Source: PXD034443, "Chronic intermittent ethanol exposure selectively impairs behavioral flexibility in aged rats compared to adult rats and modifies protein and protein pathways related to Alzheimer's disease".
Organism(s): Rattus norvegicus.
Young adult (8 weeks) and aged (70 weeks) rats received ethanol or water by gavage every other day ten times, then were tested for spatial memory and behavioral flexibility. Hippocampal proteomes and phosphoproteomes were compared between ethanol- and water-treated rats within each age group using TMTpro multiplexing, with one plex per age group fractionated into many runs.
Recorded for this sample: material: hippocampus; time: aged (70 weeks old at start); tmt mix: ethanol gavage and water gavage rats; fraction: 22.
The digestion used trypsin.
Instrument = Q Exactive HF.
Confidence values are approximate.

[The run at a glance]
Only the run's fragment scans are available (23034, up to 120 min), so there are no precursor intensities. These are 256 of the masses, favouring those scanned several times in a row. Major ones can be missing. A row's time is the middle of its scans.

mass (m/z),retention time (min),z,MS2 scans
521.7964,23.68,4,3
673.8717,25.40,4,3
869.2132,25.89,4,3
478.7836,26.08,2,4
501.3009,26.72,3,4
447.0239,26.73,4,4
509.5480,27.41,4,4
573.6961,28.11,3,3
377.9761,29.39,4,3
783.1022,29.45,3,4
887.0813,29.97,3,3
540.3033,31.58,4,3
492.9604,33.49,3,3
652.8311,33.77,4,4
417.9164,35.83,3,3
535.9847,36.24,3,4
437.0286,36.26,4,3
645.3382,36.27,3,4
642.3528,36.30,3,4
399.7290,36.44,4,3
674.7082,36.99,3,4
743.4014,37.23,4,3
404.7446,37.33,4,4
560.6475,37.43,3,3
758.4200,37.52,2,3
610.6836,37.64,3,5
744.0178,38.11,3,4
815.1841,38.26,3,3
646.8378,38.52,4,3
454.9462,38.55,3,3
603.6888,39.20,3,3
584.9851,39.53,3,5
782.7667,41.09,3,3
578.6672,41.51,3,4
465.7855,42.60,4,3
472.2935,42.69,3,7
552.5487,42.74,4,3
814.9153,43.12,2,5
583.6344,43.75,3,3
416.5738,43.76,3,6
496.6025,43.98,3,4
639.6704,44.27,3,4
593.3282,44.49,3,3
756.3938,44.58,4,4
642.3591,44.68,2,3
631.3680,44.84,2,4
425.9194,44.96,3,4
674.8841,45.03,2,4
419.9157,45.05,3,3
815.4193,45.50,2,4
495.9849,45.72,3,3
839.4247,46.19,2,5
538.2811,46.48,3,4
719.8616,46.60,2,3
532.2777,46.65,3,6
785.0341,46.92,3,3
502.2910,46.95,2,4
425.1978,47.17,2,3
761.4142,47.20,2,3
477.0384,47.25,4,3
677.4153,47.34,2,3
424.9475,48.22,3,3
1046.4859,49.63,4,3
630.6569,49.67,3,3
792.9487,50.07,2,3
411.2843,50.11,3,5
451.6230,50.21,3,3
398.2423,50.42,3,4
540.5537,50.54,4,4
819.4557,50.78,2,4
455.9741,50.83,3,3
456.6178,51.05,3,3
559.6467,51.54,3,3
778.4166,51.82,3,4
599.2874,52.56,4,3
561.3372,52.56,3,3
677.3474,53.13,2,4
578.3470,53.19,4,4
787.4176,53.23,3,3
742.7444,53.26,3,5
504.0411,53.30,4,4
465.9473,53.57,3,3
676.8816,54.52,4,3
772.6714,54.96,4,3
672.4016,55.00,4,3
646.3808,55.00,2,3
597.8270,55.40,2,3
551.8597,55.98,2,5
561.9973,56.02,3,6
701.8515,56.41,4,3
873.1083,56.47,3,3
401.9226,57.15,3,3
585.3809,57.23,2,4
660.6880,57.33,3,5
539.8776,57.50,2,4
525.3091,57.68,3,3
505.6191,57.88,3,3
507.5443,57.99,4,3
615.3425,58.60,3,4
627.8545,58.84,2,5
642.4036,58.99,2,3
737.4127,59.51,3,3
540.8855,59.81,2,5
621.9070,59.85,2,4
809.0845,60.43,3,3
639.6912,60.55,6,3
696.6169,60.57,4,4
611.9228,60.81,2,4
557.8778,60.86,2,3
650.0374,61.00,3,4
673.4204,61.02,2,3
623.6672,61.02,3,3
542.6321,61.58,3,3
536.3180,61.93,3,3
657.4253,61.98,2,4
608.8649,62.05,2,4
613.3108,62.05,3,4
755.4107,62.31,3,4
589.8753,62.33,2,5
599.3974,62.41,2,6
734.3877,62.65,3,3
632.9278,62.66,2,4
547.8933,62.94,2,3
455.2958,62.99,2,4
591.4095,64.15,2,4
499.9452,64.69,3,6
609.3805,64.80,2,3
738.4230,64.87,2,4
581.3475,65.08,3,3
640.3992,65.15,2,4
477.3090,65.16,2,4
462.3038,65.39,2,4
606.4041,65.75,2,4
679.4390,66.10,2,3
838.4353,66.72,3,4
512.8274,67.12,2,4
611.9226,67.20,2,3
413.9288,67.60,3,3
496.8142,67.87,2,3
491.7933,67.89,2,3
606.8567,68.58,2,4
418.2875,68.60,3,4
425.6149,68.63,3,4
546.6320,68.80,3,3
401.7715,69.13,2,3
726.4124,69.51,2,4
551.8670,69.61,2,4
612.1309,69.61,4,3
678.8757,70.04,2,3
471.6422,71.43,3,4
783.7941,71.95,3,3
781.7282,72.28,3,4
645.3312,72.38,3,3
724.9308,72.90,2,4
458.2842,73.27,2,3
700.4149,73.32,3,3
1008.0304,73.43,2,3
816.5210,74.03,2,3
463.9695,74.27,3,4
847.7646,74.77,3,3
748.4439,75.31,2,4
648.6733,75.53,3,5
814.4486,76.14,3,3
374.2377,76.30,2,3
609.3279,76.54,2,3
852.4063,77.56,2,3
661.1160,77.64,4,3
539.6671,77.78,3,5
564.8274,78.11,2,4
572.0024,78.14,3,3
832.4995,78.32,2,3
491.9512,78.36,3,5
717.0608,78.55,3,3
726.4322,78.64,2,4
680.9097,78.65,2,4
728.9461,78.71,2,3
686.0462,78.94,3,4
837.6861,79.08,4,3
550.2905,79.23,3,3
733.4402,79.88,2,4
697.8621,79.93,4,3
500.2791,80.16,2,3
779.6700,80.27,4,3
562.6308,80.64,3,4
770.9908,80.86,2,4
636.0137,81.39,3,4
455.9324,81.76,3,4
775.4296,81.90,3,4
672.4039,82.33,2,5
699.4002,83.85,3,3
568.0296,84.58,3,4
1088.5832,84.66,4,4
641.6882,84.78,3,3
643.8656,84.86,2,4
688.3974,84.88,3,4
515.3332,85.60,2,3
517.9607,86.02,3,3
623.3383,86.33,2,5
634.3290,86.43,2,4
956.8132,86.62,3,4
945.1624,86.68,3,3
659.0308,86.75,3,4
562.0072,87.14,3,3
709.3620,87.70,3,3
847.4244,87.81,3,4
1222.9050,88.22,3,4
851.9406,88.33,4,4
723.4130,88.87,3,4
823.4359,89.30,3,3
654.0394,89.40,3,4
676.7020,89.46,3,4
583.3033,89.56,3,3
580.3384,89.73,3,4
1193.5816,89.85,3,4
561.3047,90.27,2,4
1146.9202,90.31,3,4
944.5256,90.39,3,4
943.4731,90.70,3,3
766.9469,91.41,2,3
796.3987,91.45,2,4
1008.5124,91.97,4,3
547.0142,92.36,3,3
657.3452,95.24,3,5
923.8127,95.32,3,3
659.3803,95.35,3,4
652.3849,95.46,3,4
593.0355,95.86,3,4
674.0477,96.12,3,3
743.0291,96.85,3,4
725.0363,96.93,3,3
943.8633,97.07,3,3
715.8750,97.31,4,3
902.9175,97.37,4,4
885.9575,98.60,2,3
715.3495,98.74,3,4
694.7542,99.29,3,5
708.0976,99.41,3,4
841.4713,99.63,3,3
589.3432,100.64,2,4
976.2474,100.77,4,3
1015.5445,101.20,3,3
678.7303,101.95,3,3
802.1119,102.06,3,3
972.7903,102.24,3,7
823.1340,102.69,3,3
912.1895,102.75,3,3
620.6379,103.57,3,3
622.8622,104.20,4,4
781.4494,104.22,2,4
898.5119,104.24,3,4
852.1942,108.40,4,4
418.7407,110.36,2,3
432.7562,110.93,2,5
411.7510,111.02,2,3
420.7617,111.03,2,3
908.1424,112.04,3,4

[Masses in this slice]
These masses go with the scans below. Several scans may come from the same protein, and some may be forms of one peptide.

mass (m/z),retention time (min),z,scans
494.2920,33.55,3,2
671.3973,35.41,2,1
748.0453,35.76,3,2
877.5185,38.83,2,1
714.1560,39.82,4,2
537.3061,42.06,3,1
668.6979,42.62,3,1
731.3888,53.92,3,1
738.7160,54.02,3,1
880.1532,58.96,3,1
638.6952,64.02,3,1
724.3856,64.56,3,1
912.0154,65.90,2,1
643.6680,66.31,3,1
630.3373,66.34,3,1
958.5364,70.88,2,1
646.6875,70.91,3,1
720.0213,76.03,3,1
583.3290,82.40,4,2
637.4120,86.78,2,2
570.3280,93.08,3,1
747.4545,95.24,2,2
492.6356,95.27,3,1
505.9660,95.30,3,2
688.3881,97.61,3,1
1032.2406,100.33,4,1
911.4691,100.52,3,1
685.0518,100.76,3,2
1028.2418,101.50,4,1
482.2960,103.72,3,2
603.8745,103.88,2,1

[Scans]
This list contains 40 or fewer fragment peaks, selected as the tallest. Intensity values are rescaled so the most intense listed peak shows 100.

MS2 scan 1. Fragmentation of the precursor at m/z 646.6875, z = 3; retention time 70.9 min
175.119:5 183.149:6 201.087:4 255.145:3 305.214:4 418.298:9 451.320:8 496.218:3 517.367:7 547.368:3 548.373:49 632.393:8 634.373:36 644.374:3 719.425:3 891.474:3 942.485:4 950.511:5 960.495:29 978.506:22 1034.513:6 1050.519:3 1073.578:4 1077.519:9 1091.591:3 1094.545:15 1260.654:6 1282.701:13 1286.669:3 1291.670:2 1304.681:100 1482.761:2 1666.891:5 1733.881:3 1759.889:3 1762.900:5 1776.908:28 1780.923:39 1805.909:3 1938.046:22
Marked peaks:
175.119,y1 +R
644.374,y6
1094.545,y10
1304.681,y12 +PI
418.298,b1 +[TMTpro]-L
634.373,b3 +TD
1482.761,b11
1666.891,b13 +IA
255.145,y2-NH3
1077.519,y10-NH3
1286.669,y12-H2O
1938.046,precursor
305.214,tag ion
Candidate: [TMTpro]-LTDPIPTTETSIAPR plus a sodium ion in place of a proton (+21.982 Da), site not determined
ID confidence: very likely, 90%
From: AP2-associated protein kinase 1 (Aak1, P0C1X8)

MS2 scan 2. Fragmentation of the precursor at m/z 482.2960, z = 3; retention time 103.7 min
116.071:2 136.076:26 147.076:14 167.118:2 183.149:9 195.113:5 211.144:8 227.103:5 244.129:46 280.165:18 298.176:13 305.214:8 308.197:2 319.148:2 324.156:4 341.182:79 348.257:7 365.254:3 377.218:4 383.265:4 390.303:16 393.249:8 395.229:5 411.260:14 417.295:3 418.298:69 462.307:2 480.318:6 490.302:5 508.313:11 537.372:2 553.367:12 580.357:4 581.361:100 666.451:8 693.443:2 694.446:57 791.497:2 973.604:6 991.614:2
Marked peaks:
147.076,y1 +Q
244.129,y2 +P
341.182,y3 +P
418.298,b1 +[TMTpro]-I
581.361,b2 +Y
694.446,b3 +L
791.497,b4 +P
991.614,b6 +LS
227.103,y2-NH3
324.156,y3-NH3
973.604,b6-H2O
390.303,a1
553.367,a2
666.451,a3
167.118,internal PP-CO
183.149,internal LP-CO
195.113,internal PP
211.144,internal LP
280.165,internal PLS-H2O
298.176,internal PLS
308.197,internal LPP
395.229,internal SLPP
411.260,internal LPLS
508.313,internal PLSLP
136.076,Imm-Y
305.214,tag ion
Candidate: [TMTpro]-IYLPLSLPPQ
ID confidence: near certain, 99%
From: ATP synthase complex subunit 8 (Mt-atp8, Q5UAJ5)

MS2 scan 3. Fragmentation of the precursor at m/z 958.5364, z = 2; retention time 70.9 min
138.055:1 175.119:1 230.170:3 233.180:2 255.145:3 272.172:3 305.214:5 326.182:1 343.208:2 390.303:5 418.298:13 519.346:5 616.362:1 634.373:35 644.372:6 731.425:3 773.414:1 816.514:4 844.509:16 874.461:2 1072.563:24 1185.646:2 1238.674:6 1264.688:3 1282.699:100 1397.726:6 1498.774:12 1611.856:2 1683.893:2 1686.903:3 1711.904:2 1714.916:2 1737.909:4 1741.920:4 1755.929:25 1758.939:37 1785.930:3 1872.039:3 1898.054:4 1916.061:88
Compared with scan 1, the neutral mass is about 21.98 Da lighter. The peaks in common include that scan's b1, b3, y1 and y6. Shifted by that mass: that scan's y10 to 1072.563, y12 to 1282.699.
Marked peaks:
175.119,y1 +R
272.172,y2 +P
343.208,y3 +A
644.372,y6 +TSI
773.414,y7 +E
874.461,y8 +T
1072.563,y10 +PT
1185.646,y11 +I
1282.699,y12 +P
1397.726,y13 +D
1498.774,y14 +T
418.298,b1 +[TMTpro]-L
519.346,b2 +T
634.373,b3 +D
731.425,b4 +P
844.509,b5 +I
255.145,y2-NH3
326.182,y3-NH3
1264.688,y12-H2O
616.362,b3-H2O
390.303,a1
816.514,a5
1916.061,precursor
305.214,tag ion
Candidate: [TMTpro]-LTDPIPTTETSIAPR
ID confidence: near certain, 99%
From: AP2-associated protein kinase 1 (Aak1, P0C1X8)

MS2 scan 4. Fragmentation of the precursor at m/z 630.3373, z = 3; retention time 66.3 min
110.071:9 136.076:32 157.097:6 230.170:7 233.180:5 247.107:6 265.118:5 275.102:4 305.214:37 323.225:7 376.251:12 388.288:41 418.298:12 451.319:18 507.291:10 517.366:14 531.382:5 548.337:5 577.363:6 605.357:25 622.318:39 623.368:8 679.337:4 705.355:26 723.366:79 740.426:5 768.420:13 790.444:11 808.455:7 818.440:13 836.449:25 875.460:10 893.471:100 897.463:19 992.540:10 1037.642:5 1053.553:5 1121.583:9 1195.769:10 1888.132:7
Marked peaks:
451.319,y1 +K[TMTpro]
548.337,y2 +D[Dehydrated]
605.357,y3 +G
768.420,y4 +Y
897.463,y5 +E
1053.553,y7 +GV
376.251,b1 +[TMTpro]-A
507.291,b2 +M
622.318,b3 +D
723.366,b4 +T
836.449,b5 +L
893.471,b6 +G
992.540,b7 +V
1121.583,b8 +E
705.355,b4-H2O
818.440,b5-H2O
875.460,b6-H2O
808.455,a5
157.097,internal GV
136.076,Imm-Y
305.214,tag ion
Candidate: [TMTpro]-AMDTLGVEYGD[Dehydrated]K[TMTpro]
ID confidence: very likely, 90%
From: Guanine nucleotide-binding protein G(o) subunit alpha (Gnao1, P59215)

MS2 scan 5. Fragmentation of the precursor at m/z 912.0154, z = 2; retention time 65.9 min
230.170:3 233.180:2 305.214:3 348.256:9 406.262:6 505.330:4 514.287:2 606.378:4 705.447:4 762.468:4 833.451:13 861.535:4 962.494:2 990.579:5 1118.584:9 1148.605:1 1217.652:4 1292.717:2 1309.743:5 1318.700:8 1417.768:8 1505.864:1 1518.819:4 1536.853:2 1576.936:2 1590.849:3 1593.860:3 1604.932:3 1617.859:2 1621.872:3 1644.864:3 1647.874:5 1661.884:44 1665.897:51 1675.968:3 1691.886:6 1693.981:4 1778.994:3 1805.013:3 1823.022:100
Marked peaks:
514.287,y5
833.451,y7 +YR
962.494,y8 +E
1118.584,y10 +GV
1217.652,y11 +V
1318.700,y12 +T
1417.768,y13 +V
406.262,b1 +[TMTpro]-T
505.330,b2 +V
606.378,b3 +T
705.447,b4 +V
762.468,b5 +G
861.535,b6 +V
990.579,b7 +E
1309.743,b9 +YR
1505.864,b11 +PV
1604.932,b12 +V
1675.968,b13 +A
1292.717,b9-NH3
1576.936,a12
1823.022,precursor
305.214,tag ion
Candidate: [TMTpro]-TVTVGVEYRPVVAE
ID confidence: near certain, 99%
From: Intercellular adhesion molecule 5 (Icam5, D4A435)

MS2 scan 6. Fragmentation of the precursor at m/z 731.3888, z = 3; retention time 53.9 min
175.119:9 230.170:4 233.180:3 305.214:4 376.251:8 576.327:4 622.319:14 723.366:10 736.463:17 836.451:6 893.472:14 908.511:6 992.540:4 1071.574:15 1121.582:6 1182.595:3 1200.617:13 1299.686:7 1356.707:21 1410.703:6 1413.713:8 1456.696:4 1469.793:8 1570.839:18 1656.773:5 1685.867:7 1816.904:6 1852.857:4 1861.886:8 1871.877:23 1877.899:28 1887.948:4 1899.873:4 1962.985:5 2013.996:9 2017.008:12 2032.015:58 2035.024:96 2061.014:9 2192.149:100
Against scan 4, the neutral mass is about 303.15 Da heavier. The peaks in common include scan 4's b1, b3, b4, b5, b6, b7 and b8. Moved by the same mass: scan 4's y3 to 908.511 (y5 here), y4 to 1071.574 (y6 here), y5 to 1200.617 (y7 here), y7 to 1356.707 (y9 here).
Marked peaks:
175.119,y1 +R
736.463,y3 +K[TMTpro]E
908.511,y5 +GD
1071.574,y6 +Y
1200.617,y7 +E
1299.686,y8 +V
1356.707,y9 +G
1469.793,y10 +L
1570.839,y11 +T
1685.867,y12 +D
1816.904,y13 +M
376.251,b1 +[TMTpro]-A
622.319,b3 +MD
723.366,b4 +T
836.451,b5 +L
893.472,b6 +G
992.540,b7 +V
1121.582,b8 +E
1456.696,b11 +YGD
2192.149,precursor
305.214,tag ion
Candidate: [TMTpro]-AMDTLGVEYGDK[TMTpro]ER
ID confidence: near certain, 99%
From: Guanine nucleotide-binding protein G(o) subunit alpha (Gnao1, P59215)

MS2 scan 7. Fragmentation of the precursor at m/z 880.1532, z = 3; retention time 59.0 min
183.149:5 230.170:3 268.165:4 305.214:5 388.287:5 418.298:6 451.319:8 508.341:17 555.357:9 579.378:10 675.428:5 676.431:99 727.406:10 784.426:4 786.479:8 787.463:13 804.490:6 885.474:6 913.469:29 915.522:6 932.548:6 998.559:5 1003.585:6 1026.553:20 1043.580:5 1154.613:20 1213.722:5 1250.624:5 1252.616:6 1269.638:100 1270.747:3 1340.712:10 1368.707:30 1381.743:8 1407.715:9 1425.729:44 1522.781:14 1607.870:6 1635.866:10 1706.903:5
Marked peaks:
451.319,y1 +K[TMTpro]
508.341,y2 +G
579.378,y3 +A
676.431,y4 +P
804.490,y5 +Q
932.548,y6 +Q
1003.585,y7 +A
1213.722,y9 +PL
1270.747,y10 +G
418.298,b1 +[TMTpro]-L
555.357,b2 +H
727.406,b4 +GD
784.426,b5 +G
913.469,b6 +E
1026.553,b7 +L
1154.613,b8 +Q
1269.638,b9 +D
1368.707,b10 +V
1425.729,b11 +G
1522.781,b12 +P
1635.866,b13 +L
1706.903,b14 +A
787.463,y5-NH3
915.522,y6-NH3
1252.616,b9-NH3
1407.715,b11-H2O
885.474,a6
998.559,a7
1340.712,a10
1607.870,a13
268.165,internal GPL
305.214,tag ion
Candidate: [TMTpro]-LHGDGELQDVGPLAQQPAGK[TMTpro]
ID confidence: near certain, 99%
From: Bridge-like lipid transfer protein family member 3A (Bltp3a, A0A8I5ZTR4)

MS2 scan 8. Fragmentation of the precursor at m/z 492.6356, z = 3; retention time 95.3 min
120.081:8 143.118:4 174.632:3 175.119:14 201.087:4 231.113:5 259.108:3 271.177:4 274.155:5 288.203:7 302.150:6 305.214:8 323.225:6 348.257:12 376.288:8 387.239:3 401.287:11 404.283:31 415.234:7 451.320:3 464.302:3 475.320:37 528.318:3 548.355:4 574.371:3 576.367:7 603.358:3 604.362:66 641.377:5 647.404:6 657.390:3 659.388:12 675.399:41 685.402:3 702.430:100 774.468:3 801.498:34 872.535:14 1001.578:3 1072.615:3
Marked peaks:
175.119,y1 +R
288.203,y2 +I
401.287,y3 +L
548.355,y4 +F
702.430,y6 +AT[Dehydrated]
801.498,y7 +V
872.535,y8 +A
1001.578,y9 +E
1072.615,y10 +A
404.283,b1 +[TMTpro]-V
475.320,b2 +A
604.362,b3 +E
675.399,b4 +A
774.468,b5 +V
271.177,y2-NH3
685.402,y6-NH3
657.390,b4-H2O
376.288,a1
576.367,a3
647.404,a4
201.087,internal AE
231.113,internal T[Dehydrated]F
302.150,internal AT[Dehydrated]F
415.234,internal AT[Dehydrated]FL
120.081,Imm-F
305.214,tag ion
Candidate: [TMTpro]-VAEAVAT[Dehydrated]FLIR
ID confidence: very likely, 90%
From: Protein phosphatase methylesterase 1 (Ppme1, Q4FZT2)

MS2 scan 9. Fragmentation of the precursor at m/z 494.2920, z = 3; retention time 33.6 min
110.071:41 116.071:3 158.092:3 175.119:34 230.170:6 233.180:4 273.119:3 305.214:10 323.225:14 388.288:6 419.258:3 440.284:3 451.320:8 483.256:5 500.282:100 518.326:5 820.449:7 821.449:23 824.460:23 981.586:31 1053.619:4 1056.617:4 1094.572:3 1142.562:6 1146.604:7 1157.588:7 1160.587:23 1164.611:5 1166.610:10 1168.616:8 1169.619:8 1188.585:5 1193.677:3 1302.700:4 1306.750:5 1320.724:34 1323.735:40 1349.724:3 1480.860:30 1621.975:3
Marked peaks:
175.119,y1 +R
500.282,y4 +PLD
981.586,b3 +[TMTpro]-K[TMTpro]ED
1306.750,b6 +PLD
158.092,y1-NH3
273.119,y2-NH3
483.256,y4-NH3
1480.860,precursor
305.214,tag ion
Candidate: [TMTpro]-K[TMTpro]EDPLDR
ID confidence: very likely, 85%
Not ruled out: something else (long shot, 15%)
From: Rho GTPase-activating protein 21 (Arhgap21, A0A8I6GDA1)

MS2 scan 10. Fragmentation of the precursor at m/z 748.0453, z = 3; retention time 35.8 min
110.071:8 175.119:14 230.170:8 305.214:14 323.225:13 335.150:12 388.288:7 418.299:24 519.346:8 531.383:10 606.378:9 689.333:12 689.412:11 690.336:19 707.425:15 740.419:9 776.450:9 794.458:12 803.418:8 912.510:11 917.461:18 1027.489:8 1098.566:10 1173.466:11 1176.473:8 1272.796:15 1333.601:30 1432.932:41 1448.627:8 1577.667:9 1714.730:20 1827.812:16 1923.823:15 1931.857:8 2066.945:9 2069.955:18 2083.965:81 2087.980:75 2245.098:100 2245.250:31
Marked peaks:
175.119,y1 +R
689.333,y6
418.299,b1 +[TMTpro]-L
519.346,b2 +T
606.378,b3 +S
707.425,b4 +T
794.458,b5 +S
1027.489,y9-NH3
689.412,b4-H2O
776.450,b5-H2O
305.214,tag ion
Candidate: [TMTpro]-LTSTSTSDTQNINNSAQR
ID confidence: very likely, 90%
From: Fibroblast growth factor receptor substrate 2 (Frs2, A0A8I6A9E6)

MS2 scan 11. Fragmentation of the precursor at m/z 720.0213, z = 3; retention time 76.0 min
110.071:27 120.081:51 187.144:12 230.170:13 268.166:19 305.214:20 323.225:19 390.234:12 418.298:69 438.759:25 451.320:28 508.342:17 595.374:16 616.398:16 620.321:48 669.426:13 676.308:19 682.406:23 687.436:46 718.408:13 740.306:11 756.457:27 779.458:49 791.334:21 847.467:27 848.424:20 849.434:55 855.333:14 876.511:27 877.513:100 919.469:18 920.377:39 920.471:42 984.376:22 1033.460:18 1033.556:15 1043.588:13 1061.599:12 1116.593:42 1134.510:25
Marked peaks:
740.306,y6
855.333,y7 +D
984.376,y8 +E
418.298,b1 +[TMTpro]-I
616.398,b3 +PT
687.436,b4 +A
847.467,b5 +C[Carbamidomethyl]
1061.599,b7 +IT
676.308,y6-CH4SO
791.334,y7-CH4SO
920.377,y8-CH4SO
1033.460,y9-CH4SO
1134.510,y10-CH4SO
669.426,b4-H2O
1043.588,b7-H2O
305.214,tag ion
Candidate: [TMTpro]-IPTAC[Carbamidomethyl]ITIEDAEMM[Oxidation]SR
ID confidence: toss-up, 60%
Not ruled out: [TMTpro]-IPTAC[Carbamidomethyl]ITIEDAEM[Oxidation]MSR (toss-up, 40%)
From: Carboxypeptidase Q (Cpq, Q6IRK9)
Apparently also in the isolation window: [TMTpro]-ADEVEALTFPPSSGK[TMTpro] [z=3] - y1 451.320, y2 508.342, y3 595.374, b3 620.321, y4 682.406, y5 779.458, y6 876.511, b6 919.469

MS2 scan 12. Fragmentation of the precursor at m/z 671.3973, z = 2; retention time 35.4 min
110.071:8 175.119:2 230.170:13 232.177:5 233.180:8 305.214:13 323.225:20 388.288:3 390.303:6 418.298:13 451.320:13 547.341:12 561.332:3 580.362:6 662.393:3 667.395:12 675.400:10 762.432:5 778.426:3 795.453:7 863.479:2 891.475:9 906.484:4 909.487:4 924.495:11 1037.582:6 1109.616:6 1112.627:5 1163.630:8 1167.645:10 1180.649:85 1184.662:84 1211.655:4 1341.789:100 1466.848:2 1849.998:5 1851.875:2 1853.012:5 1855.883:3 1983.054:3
Marked peaks:
451.320,y1 +K[TMTpro]
580.362,y2 +E
795.453,y5 +GSA
924.495,y6 +E
418.298,b1 +[TMTpro]-L
547.341,b2 +E
762.432,b5 +GSA
891.475,b6 +E
778.426,y5-NH3
906.484,y6-H2O
390.303,a1
863.479,a6
662.393,precursor-H2O++
1341.789,precursor
305.214,tag ion
Candidate: [TMTpro]-LEGSAEK[TMTpro]
ID confidence: toss-up, 60%
Not ruled out: something else (toss-up, 40%)
From: H1.10 linker histone (H1f10, D3ZIX4), if the peptide is right

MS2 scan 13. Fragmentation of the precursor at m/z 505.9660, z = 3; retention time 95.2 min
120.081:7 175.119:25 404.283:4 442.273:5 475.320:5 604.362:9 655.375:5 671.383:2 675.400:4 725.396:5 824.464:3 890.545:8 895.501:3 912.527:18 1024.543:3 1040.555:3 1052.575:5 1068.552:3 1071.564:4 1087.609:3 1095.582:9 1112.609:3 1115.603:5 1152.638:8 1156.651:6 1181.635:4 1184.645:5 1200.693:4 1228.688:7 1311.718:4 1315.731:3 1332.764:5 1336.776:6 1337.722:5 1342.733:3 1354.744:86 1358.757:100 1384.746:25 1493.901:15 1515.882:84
Marked peaks: none
Candidate: none found

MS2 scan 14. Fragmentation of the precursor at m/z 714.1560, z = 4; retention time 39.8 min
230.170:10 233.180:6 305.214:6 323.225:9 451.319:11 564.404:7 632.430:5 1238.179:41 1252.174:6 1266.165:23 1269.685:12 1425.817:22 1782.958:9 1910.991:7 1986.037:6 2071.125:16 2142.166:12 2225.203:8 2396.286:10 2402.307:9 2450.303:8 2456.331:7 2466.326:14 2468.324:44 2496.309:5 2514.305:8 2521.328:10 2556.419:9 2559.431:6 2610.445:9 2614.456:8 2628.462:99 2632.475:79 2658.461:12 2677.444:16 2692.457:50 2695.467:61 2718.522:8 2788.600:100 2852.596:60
Marked peaks:
451.319,y1 +K[TMTpro]
564.404,y2 +L
305.214,tag ion
Candidate: [TMTpro]-QK[TMTpro]EEEEK[TMTpro]EEAM[Oxidation]LK[TMTpro]
ID confidence: toss-up, 60%
Not ruled out: something else (toss-up, 40%)
From: Regulating synaptic membrane exocytosis protein 1 (Rims1, Q9JIR4), if the peptide is right

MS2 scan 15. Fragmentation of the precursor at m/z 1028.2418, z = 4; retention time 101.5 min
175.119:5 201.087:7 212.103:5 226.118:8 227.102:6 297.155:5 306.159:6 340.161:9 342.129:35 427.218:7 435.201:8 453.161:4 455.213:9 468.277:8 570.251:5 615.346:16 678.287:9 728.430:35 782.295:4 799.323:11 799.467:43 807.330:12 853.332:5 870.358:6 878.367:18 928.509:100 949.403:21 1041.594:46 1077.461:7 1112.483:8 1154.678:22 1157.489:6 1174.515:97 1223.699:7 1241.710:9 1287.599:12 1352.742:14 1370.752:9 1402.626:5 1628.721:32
Marked peaks:
175.119,y1 +R
306.159,y2 +M
435.201,y3 +E
678.287,y5 +QD
807.330,y6 +E
878.367,y7 +A
949.403,y8 +A
1077.461,y9 +Q
1174.515,y10 +P
1287.599,y11 +L
1402.626,y12 +D
1628.721,y14 +PE
468.277,b1 +[TMTpro]-Y
615.346,b2 +F
728.430,b3 +L
799.467,b4 +A
928.509,b5 +E
1041.594,b6 +L
1154.678,b7 +L
1241.710,b8 +S
1370.752,b9 +E
1157.489,y10-NH3
1223.699,b8-H2O
1352.742,b9-H2O
201.087,internal AE
212.103,internal PN
226.118,internal PQ
227.102,internal EP
297.155,internal PQA
340.161,internal PNQ
342.129,internal PED
427.218,internal LSEP
455.213,internal PEDL
570.251,internal PNQTE
Candidate: [TMTpro]-YFLAELLSEPNQTENDALEPEDLPQAAEQDEMR
ID confidence: near certain, 99%
From: Somatostatin (Sst, P60042)

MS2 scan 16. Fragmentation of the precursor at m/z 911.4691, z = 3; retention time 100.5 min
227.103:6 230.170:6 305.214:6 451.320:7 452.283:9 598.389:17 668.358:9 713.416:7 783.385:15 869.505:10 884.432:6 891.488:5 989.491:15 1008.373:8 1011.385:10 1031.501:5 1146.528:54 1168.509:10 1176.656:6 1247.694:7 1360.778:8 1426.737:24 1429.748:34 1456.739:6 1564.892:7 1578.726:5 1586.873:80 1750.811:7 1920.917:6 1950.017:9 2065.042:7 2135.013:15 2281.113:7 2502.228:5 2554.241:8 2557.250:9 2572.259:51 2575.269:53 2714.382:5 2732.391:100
Marked peaks: none
Candidate: no peptide assigned

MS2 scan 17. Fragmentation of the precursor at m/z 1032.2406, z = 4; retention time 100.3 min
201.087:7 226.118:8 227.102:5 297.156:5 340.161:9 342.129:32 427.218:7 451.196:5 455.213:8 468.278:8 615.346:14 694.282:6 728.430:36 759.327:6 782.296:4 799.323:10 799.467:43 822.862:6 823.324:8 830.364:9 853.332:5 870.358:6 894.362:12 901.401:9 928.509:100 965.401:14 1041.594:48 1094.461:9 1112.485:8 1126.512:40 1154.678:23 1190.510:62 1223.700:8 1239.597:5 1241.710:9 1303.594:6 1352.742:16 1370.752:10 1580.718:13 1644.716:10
Against scan 15, this peptide measures about 16.00 Da heavier. Shared peaks include that scan's b2, b3, b4, b5, b6, b7, b8 and b9. Shifted by that mass: scan 15's y3 to 451.196, y5 to 694.282, y6 to 823.324, y7 to 894.362, y8 to 965.401.
Marked peaks:
451.196,y3 +EM[Oxidation]R
694.282,y5 +QD
823.324,y6 +E
894.362,y7 +A
965.401,y8 +A
1190.510,y10 +PQ
1303.594,y11 +L
1644.716,y14 +PED
822.862,y14++
468.278,b1 +[TMTpro]-Y
615.346,b2 +F
728.430,b3 +L
799.467,b4 +A
928.509,b5 +E
1041.594,b6 +L
1154.678,b7 +L
1241.710,b8 +S
1370.752,b9 +E
759.327,y6-CH4SO
830.364,y7-CH4SO
901.401,y8-CH4SO
1126.512,y10-CH4SO
1239.597,y11-CH4SO
1580.718,y14-CH4SO
1223.700,b8-H2O
1352.742,b9-H2O
201.087,internal AE
226.118,internal PQ
227.102,internal EP
297.156,internal PQA
340.161,internal PNQ
342.129,internal PED
427.218,internal LSEP
455.213,internal PEDL
Candidate: [TMTpro]-YFLAELLSEPNQTENDALEPEDLPQAAEQDEM[Oxidation]R
ID confidence: near certain, 99%
From: Somatostatin (Sst, P60042)

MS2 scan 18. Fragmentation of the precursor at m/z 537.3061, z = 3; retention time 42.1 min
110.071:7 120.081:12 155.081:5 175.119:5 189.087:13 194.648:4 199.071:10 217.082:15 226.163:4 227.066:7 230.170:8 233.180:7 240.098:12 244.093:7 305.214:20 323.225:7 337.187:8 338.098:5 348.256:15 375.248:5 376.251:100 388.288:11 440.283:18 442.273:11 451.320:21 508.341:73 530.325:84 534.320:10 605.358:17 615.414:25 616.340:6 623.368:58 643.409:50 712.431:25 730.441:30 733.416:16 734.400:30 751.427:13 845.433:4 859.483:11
Marked peaks:
451.320,y1 +K[TMTpro]
226.163,y1++
508.341,y2 +G
623.368,y3 +N[Deamidated]
751.427,y4 +Q
376.251,b1 +[TMTpro]-A
530.325,b3 +PG
643.409,b4 +L
730.441,b5 +S
859.483,b6 +E
605.358,y3-H2O
733.416,y4-H2O
734.400,y4-NH3
712.431,b5-H2O
348.256,a1
615.414,a4
155.081,internal PG
189.087,internal SE-CO
199.071,internal SE-H2O
217.082,internal SE
244.093,internal QN[Deamidated]
305.214,tag ion
Candidate: [TMTpro]-APGLSEQN[Deamidated]GK[TMTpro]
ID confidence: near certain, 99%
From: Regulating synaptic membrane exocytosis protein 1 (Rims1, Q9JIR4)

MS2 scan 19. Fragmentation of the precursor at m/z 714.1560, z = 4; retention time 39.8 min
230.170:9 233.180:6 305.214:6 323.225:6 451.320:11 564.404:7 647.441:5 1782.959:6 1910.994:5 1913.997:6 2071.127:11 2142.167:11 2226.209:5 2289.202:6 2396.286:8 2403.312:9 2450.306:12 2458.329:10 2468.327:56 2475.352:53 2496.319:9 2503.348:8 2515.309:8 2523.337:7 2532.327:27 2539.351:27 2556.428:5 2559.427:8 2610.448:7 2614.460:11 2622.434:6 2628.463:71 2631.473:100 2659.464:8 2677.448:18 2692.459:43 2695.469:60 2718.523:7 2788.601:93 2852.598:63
Marked peaks:
451.320,y1 +K[TMTpro]
564.404,y2 +L
2403.312,b12
647.441,y3-CH4SO
2226.209,b11-CH4SO
305.214,tag ion
Candidate: [TMTpro]-QK[TMTpro]EEEEK[TMTpro]EEAM[Oxidation]LK[TMTpro]
ID confidence: toss-up, 60%
Not ruled out: something else (toss-up, 40%)
From: Regulating synaptic membrane exocytosis protein 1 (Rims1, Q9JIR4), if the peptide is right

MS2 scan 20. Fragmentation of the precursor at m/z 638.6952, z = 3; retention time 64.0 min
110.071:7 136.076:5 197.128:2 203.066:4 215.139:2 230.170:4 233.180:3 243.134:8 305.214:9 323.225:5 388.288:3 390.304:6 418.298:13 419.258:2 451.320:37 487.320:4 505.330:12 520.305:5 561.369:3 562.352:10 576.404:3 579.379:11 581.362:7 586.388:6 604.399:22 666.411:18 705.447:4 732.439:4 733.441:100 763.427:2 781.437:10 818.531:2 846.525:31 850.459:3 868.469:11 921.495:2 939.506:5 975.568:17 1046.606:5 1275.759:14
Marked peaks:
451.320,y1 +K[TMTpro]
579.379,y2 +Q
666.411,y3 +S
781.437,y4 +D
868.469,y5 +S
939.506,y6 +A
418.298,b1 +[TMTpro]-L
505.330,b2 +S
604.399,b3 +V
733.441,b4 +E
846.525,b5 +L
975.568,b6 +E
1046.606,b7 +A
561.369,y2-H2O
562.352,y2-NH3
763.427,y4-H2O
850.459,y5-H2O
921.495,y6-H2O
487.320,b2-H2O
586.388,b3-H2O
390.304,a1
576.404,a3
705.447,a4
818.531,a5
203.066,internal SD
215.139,internal EL-CO
243.134,internal EL
305.214,tag ion
Candidate: [TMTpro]-LSVELEASDSQK[TMTpro]
ID confidence: near certain, 99%
From: EFR3 homolog A (Efr3a, A0ABK0LXL3)

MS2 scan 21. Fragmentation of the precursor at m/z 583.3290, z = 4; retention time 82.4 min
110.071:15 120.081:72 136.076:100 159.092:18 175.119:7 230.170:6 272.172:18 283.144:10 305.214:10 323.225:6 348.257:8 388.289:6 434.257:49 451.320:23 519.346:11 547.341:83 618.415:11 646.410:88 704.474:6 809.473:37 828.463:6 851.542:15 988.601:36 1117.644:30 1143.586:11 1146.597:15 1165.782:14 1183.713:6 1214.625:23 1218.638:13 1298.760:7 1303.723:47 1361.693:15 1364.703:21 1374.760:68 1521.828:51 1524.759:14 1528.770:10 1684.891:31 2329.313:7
Marked peaks:
175.119,y1 +R
272.172,y2 +P
704.474,y3 +K[TMTpro]
851.542,y4 +F
988.601,y5 +H
1117.644,y6 +E
1303.723,y7 +W
1374.760,y8 +A
1521.828,y9 +F
1684.891,y10 +Y
434.257,b1 +[TMTpro]-E
547.341,b2 +L
646.410,b3 +V
809.473,b4 +Y
519.346,a2
618.415,a3
110.071,Imm-H
120.081,Imm-F
136.076,Imm-Y
159.092,Imm-W
305.214,tag ion
Candidate: [TMTpro]-ELVYFAWEHFK[TMTpro]PR
ID confidence: near certain, 99%
From: Opioid growth factor receptor (Ogfr, Q9QXY4)

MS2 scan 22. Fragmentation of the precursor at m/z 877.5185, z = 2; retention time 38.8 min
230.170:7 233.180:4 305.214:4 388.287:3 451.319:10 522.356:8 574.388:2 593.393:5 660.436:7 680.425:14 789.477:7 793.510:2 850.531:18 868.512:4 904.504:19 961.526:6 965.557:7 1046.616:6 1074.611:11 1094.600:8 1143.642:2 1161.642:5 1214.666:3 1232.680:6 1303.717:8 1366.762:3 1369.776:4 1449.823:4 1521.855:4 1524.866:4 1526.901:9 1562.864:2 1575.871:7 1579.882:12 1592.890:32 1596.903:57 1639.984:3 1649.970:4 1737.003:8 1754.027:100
Marked peaks:
451.319,y1 +K[TMTpro]
522.356,y2 +A
593.393,y3 +A
680.425,y4 +S
793.510,y5 +I
850.531,y6 +G
965.557,y7 +D
1094.600,y8 +E
1526.901,y9 +K[TMTpro]
1639.984,y10 +L
660.436,b3 +NLK[TMTpro]
789.477,b4 +E
904.504,b5 +D
961.526,b6 +G
1074.611,b7 +I
1161.642,b8 +S
1232.680,b9 +A
1303.717,b10 +A
1143.642,b8-H2O
1214.666,b9-H2O
1046.616,a7
868.512,precursor-H2O++
1754.027,precursor
305.214,tag ion
Candidate: NLK[TMTpro]EDGISAAK[TMTpro]
ID confidence: near certain, 99%
From: Guanine nucleotide-binding protein G(o) subunit alpha (Gnao1, P59215)

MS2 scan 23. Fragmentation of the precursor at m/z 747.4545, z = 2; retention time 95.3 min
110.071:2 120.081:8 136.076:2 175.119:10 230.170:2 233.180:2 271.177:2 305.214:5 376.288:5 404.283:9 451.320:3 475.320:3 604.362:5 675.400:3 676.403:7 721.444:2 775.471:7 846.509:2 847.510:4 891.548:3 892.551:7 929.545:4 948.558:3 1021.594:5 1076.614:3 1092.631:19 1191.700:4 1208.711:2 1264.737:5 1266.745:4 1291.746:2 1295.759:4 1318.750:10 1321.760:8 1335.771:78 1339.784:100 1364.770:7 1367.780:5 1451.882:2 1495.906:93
Relative to scan 8, this peptide measures about 18.01 Da heavier. Recurring here: that scan's b1, b2, b3, b4 and y1.
Marked peaks:
175.119,y1 +R
404.283,b1 +[TMTpro]-V
475.320,b2 +A
604.362,b3 +E
675.400,b4 +A
271.177,y2-NH3
376.288,a1
120.081,Imm-F
305.214,tag ion
Candidate: [TMTpro]-VAEAVATFLIR
ID confidence: very likely, 90%
From: Protein phosphatase methylesterase 1 (Ppme1, Q4FZT2)

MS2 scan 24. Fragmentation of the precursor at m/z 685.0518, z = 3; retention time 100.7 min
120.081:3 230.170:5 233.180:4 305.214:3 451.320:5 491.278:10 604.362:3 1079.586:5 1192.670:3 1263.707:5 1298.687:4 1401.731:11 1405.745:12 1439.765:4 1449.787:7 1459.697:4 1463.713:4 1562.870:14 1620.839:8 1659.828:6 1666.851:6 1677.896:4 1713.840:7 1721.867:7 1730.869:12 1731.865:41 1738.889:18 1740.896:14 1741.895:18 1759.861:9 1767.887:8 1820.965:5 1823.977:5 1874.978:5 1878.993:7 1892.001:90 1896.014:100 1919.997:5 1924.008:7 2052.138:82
Marked peaks: none
Candidate: no confident match

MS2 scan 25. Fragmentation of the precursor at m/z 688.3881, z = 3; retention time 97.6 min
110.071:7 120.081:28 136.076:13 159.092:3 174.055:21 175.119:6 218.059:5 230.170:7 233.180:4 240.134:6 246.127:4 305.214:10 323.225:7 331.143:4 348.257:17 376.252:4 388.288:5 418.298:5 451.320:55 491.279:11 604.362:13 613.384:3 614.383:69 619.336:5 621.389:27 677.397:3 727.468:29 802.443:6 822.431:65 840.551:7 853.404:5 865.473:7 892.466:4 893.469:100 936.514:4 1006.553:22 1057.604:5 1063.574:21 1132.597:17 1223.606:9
Marked peaks:
451.320,y1 +K[TMTpro]
614.383,y2 +Y
727.468,y3 +L
840.551,y4 +L
1057.604,y6 +GC[Carbamidomethyl]
376.252,b1 +[TMTpro]-A
491.279,b2 +D
604.362,b3 +I
822.431,b4 +W[Dioxidation]
893.469,b5 +A
1006.553,b6 +L
1063.574,b7 +G
1223.606,b8 +C[Carbamidomethyl]
348.257,a1
865.473,a5
218.059,internal GC[Carbamidomethyl]
331.143,internal LGC[Carbamidomethyl]
136.076,Imm-Y
159.092,Imm-W
305.214,tag ion
Candidate: [TMTpro]-ADIW[Dioxidation]ALGC[Carbamidomethyl]LLYK[TMTpro]
ID confidence: very likely, 90%
From: AP2-associated protein kinase 1 (Aak1, P0C1X8)

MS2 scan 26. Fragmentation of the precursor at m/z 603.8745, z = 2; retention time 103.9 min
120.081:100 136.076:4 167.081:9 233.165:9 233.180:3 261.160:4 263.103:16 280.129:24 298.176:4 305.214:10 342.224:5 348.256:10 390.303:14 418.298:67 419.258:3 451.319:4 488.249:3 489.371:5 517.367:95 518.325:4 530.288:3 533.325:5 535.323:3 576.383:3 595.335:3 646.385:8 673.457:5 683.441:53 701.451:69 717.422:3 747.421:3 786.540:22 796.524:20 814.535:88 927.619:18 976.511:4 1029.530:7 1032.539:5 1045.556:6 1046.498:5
Marked peaks:
280.129,y2 +FN
418.298,b1 +[TMTpro]-I
517.367,b2 +V
701.451,b4 +PS
814.535,b5 +L
927.619,b6 +L
263.103,y2-NH3
683.441,b4-H2O
796.524,b5-H2O
390.303,a1
489.371,a2
673.457,a4
786.540,a5
233.165,internal LF-CO
261.160,internal LF
298.176,internal PSL
120.081,Imm-F
305.214,tag ion
Candidate: [TMTpro]-IVPSLLFN
ID confidence: very likely, 95%
From: EFR3 homolog A (Efr3a, A0ABK0LXL3)

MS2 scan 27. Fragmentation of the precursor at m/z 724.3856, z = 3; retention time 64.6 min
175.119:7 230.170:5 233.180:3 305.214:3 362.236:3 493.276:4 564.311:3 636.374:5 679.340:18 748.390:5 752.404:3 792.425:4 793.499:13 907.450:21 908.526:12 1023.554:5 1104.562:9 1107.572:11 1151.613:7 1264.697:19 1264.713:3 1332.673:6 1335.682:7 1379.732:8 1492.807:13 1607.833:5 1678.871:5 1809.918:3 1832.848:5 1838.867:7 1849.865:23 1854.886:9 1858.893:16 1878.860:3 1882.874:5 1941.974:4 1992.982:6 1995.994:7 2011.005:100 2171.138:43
Marked peaks:
175.119,y1 +R
793.499,y3 +K[TMTpro]W
908.526,y4 +D
1023.554,y5 +D
1151.613,y6 +Q
1264.697,y7 +I
1379.732,y8 +D
1492.807,y9 +I
1607.833,y10 +D
1678.871,y11 +A
1809.918,y12 +M
362.236,b1 +[TMTpro]-G
493.276,b2 +M
564.311,b3 +A
679.340,b4 +D
792.425,b5 +I
907.450,b6 +D
2171.138,precursor
305.214,tag ion
Candidate: [TMTpro]-GMADIDIQDDK[TMTpro]WR
ID confidence: near certain, 99%
From: Rho GTPase-activating protein 21 (Arhgap21, A0A8I6GDA1)

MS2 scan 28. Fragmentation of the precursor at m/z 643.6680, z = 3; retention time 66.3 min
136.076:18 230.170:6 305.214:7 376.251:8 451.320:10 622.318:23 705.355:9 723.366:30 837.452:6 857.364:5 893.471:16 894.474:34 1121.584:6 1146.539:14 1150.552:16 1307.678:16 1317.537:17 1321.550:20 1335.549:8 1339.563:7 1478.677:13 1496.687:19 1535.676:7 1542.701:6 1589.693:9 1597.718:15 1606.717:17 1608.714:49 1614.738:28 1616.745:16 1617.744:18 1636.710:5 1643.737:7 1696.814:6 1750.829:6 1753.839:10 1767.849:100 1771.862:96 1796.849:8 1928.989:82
Marked peaks:
451.320,y1 +K[TMTpro]
1307.678,y9
376.251,b1 +[TMTpro]-A
622.318,b3 +MD
723.366,b4 +T
893.471,b6 +LG
1478.677,b11
705.355,b4-H2O
1928.989,precursor
136.076,Imm-Y
305.214,tag ion
Candidate: [TMTpro]-AMDTLGVEYGDK[TMTpro] with a sodium ion in place of a proton (+21.982 Da); the site is not settled
ID confidence: toss-up, 40%
Not ruled out: something else (toss-up, 60%)
From: Guanine nucleotide-binding protein G(o) subunit alpha (Gnao1, P59215), if the peptide is right

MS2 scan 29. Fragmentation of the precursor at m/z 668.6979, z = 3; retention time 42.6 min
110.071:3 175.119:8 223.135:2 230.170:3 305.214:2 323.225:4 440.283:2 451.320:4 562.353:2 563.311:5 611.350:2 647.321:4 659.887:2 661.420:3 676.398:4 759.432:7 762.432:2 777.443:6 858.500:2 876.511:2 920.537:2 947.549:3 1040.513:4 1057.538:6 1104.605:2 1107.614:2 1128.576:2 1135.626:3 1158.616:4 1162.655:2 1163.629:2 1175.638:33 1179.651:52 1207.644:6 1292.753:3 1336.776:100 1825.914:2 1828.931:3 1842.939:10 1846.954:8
Marked peaks:
175.119,y1 +R
223.135,y3++ +NR
647.321,y5 +SD
1057.538,y9
1128.576,y10 +A
563.311,b3 +[TMTpro]-GSN
676.398,b4 +L
777.443,b5 +T
876.511,b6 +V
947.549,b7 +A
1040.513,y9-NH3
759.432,b5-H2O
858.500,b6-H2O
305.214,tag ion
Candidate: [TMTpro]-GSNLTVAPVVN[Deamidated]SDNRR
ID confidence: very likely, 95%
From: Rho GTPase-activating protein 21 (Arhgap21, A0A8I6GDA1)

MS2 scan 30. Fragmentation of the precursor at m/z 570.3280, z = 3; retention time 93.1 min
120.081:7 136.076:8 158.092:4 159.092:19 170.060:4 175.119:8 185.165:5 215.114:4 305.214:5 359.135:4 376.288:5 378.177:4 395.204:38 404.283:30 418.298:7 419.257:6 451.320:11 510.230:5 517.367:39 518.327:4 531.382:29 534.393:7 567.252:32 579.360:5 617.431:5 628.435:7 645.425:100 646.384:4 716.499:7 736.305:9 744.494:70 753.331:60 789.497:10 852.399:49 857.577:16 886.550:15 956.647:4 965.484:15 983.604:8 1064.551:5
Marked peaks:
175.119,y1 +R
395.204,y3 +YG
510.230,y4 +D
567.252,y5 +G
753.331,y6 +W
852.399,y7 +V
965.484,y8 +I
1064.551,y9 +V
404.283,b1 +[TMTpro]-V
517.367,b2 +L
645.425,b3 +Q
744.494,b4 +V
857.577,b5 +I
956.647,b6 +V
158.092,y1-NH3
215.114,y2-NH3
378.177,y3-NH3
736.305,y6-NH3
376.288,a1
617.431,a3
716.499,a4
359.135,internal WGD
136.076,Imm-Y
159.092,Imm-W
305.214,tag ion
Candidate: [TMTpro]-VLQVIVWGDYGR
ID confidence: near certain, 99%
From: Regulating synaptic membrane exocytosis protein 1 (Rims1, Q9JIR4) (or a close relative)

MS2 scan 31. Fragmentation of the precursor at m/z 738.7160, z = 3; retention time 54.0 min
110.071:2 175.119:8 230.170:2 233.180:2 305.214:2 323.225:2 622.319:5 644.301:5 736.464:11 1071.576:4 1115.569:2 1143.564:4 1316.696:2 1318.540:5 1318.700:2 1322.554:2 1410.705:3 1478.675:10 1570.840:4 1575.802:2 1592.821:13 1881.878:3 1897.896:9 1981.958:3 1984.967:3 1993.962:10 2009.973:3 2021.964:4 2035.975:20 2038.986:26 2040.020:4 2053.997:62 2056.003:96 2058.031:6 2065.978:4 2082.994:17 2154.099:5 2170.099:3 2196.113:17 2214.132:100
Marked peaks:
175.119,y1 +R
736.464,y3 +K[TMTpro]E
1071.576,y6 +YGD
1570.840,y11
644.301,b3 +[TMTpro]-AMD[Cation:Na]
1143.564,b8
1478.675,b11 +YGD
2040.020,b13 +K[TMTpro]E
1115.569,a8
2214.132,precursor
305.214,tag ion
Candidate: [TMTpro]-AMDTLGVEYGDK[TMTpro]ER, carrying a sodium ion in place of a proton (+21.982 Da) at an undetermined site
ID confidence: toss-up, 40%
Not ruled out: something else (toss-up, 60%)
From: Guanine nucleotide-binding protein G(o) subunit alpha (Gnao1, P59215), if the peptide is right

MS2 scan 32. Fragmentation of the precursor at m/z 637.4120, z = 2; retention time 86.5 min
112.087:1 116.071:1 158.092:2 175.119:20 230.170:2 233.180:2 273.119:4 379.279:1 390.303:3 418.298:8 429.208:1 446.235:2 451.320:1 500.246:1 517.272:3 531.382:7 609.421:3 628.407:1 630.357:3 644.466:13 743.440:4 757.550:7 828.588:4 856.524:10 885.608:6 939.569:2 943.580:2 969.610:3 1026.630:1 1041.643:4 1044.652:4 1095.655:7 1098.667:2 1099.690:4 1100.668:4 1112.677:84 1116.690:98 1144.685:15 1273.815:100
Marked peaks:
175.119,y1 +R
446.235,y4 +GVD
517.272,y5 +A
630.357,y6 +L
743.440,y7 +L
856.524,y8 +L
418.298,b1 +[TMTpro]-L
531.382,b2 +L
644.466,b3 +L
757.550,b4 +L
828.588,b5 +A
885.608,b6 +G
158.092,y1-NH3
273.119,y2-NH3
429.208,y4-NH3
500.246,y5-NH3
390.303,a1
628.407,precursor-H2O++
1273.815,precursor
112.087,Imm-R-NH3
Candidate: [TMTpro]-LLLLAGVDR
ID confidence: near certain, 99%
From: Protein phosphatase methylesterase 1 (Ppme1, Q4FZT2)

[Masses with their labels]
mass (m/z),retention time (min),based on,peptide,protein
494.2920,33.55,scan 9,[TMTpro]-K[TMTpro]EDPLDR,Arhgap21
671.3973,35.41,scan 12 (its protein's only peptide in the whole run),[TMTpro]-LEGSAEK[TMTpro] (uncertain),"H1f10, if the peptide is right (rests on one peptide)"
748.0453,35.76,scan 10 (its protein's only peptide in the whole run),[TMTpro]-LTSTSTSDTQNINNSAQR,Frs2 (rests on one peptide)
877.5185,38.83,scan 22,NLK[TMTpro]EDGISAAK[TMTpro],Gnao1
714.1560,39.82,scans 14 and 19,[TMTpro]-QK[TMTpro]EEEEK[TMTpro]EEAM[Oxidation]LK[TMTpro] (uncertain),"Rims1, if the peptide is right"
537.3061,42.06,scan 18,[TMTpro]-APGLSEQN[Deamidated]GK[TMTpro],Rims1
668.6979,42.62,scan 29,[TMTpro]-GSNLTVAPVVN[Deamidated]SDNRR,Arhgap21
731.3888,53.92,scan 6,[TMTpro]-AMDTLGVEYGDK[TMTpro]ER,Gnao1
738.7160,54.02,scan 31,"[TMTpro]-AMDTLGVEYGDK[TMTpro]ER plus a sodium ion in place of a proton (+21.982 Da), site not determined (only a guess)","Gnao1, if the peptide is right"
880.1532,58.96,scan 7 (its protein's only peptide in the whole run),[TMTpro]-LHGDGELQDVGPLAQQPAGK[TMTpro],Bltp3a (rests on one peptide)
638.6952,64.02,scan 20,[TMTpro]-LSVELEASDSQK[TMTpro],Efr3a
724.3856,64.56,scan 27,[TMTpro]-GMADIDIQDDK[TMTpro]WR,Arhgap21
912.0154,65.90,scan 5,[TMTpro]-TVTVGVEYRPVVAE,Icam5
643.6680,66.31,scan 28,[TMTpro]-AMDTLGVEYGDK[TMTpro] with a sodium ion in place of a proton (+21.982 Da) (unlocalised) (only a guess),"Gnao1, if the peptide is right"
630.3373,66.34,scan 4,[TMTpro]-AMDTLGVEYGD[Dehydrated]K[TMTpro],Gnao1
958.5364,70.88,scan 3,[TMTpro]-LTDPIPTTETSIAPR,Aak1
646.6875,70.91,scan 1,[TMTpro]-LTDPIPTTETSIAPR + a sodium ion in place of a proton (+21.982 Da) (site open),Aak1
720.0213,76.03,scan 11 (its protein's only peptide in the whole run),[TMTpro]-IPTAC[Carbamidomethyl]ITIEDAEMM[Oxidation]SR (site uncertain),Cpq (rests on one peptide)
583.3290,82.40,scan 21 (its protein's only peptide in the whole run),[TMTpro]-ELVYFAWEHFK[TMTpro]PR,Ogfr (rests on one peptide)
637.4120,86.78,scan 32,[TMTpro]-LLLLAGVDR,Ppme1
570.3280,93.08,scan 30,[TMTpro]-VLQVIVWGDYGR,Rims1 (or a close relative)
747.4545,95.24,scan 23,[TMTpro]-VAEAVATFLIR,Ppme1
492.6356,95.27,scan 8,[TMTpro]-VAEAVAT[Dehydrated]FLIR,Ppme1
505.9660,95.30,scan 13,not assigned,-
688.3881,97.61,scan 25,[TMTpro]-ADIW[Dioxidation]ALGC[Carbamidomethyl]LLYK[TMTpro],Aak1
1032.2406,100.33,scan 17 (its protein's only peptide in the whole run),[TMTpro]-YFLAELLSEPNQTENDALEPEDLPQAAEQDEM[Oxidation]R,Sst (rests on one peptide)
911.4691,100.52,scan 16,not assigned,-
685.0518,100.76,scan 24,not assigned,-
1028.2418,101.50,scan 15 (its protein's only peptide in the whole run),[TMTpro]-YFLAELLSEPNQTENDALEPEDLPQAAEQDEMR,Sst (rests on one peptide)
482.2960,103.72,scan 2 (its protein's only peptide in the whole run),[TMTpro]-IYLPLSLPPQ,Mt-atp8 (rests on one peptide)
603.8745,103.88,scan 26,[TMTpro]-IVPSLLFN,Efr3a

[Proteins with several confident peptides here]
- Scans 1, 3 and 25: 2 peptides of AP2-associated protein kinase 1 (Aak1, P0C1X8). These scans cover residues 243-254 and 352-366 of its 962 residues.
- Scans 4, 6 and 22: 3 peptides of Guanine nucleotide-binding protein G(o) subunit alpha (Gnao1, P59215). These scans cover residues 22-32 and 87-100 of its 354 residues. Scans 28 and 31 may belong here too.
- Scans 8, 23 and 32: 2 peptides of Protein phosphatase methylesterase 1 (Ppme1, Q4FZT2). These scans cover residues 317-325 and 359-369 of its 386 residues.
- Scans 9, 27 and 29: 3 peptides of Rho GTPase-activating protein 21 (Arhgap21, A0A8I6GDA1). These scans cover residues 558-573, 1234-1246 and 1281-1287 of its 1981 residues.
- Scans 18 and 30: 2 peptides of Regulating synaptic membrane exocytosis protein 1 (Rims1, Q9JIR4). These scans cover residues 296-305 and 1541-1552 of its 1615 residues. 1 of the peptides could also come from a close relative. Scans 14 and 19 may belong here too.
- Scans 20 and 26: 2 peptides of EFR3 homolog A (Efr3a, A0ABK0LXL3). These scans cover residues 224-231 and 374-385 of its 846 residues.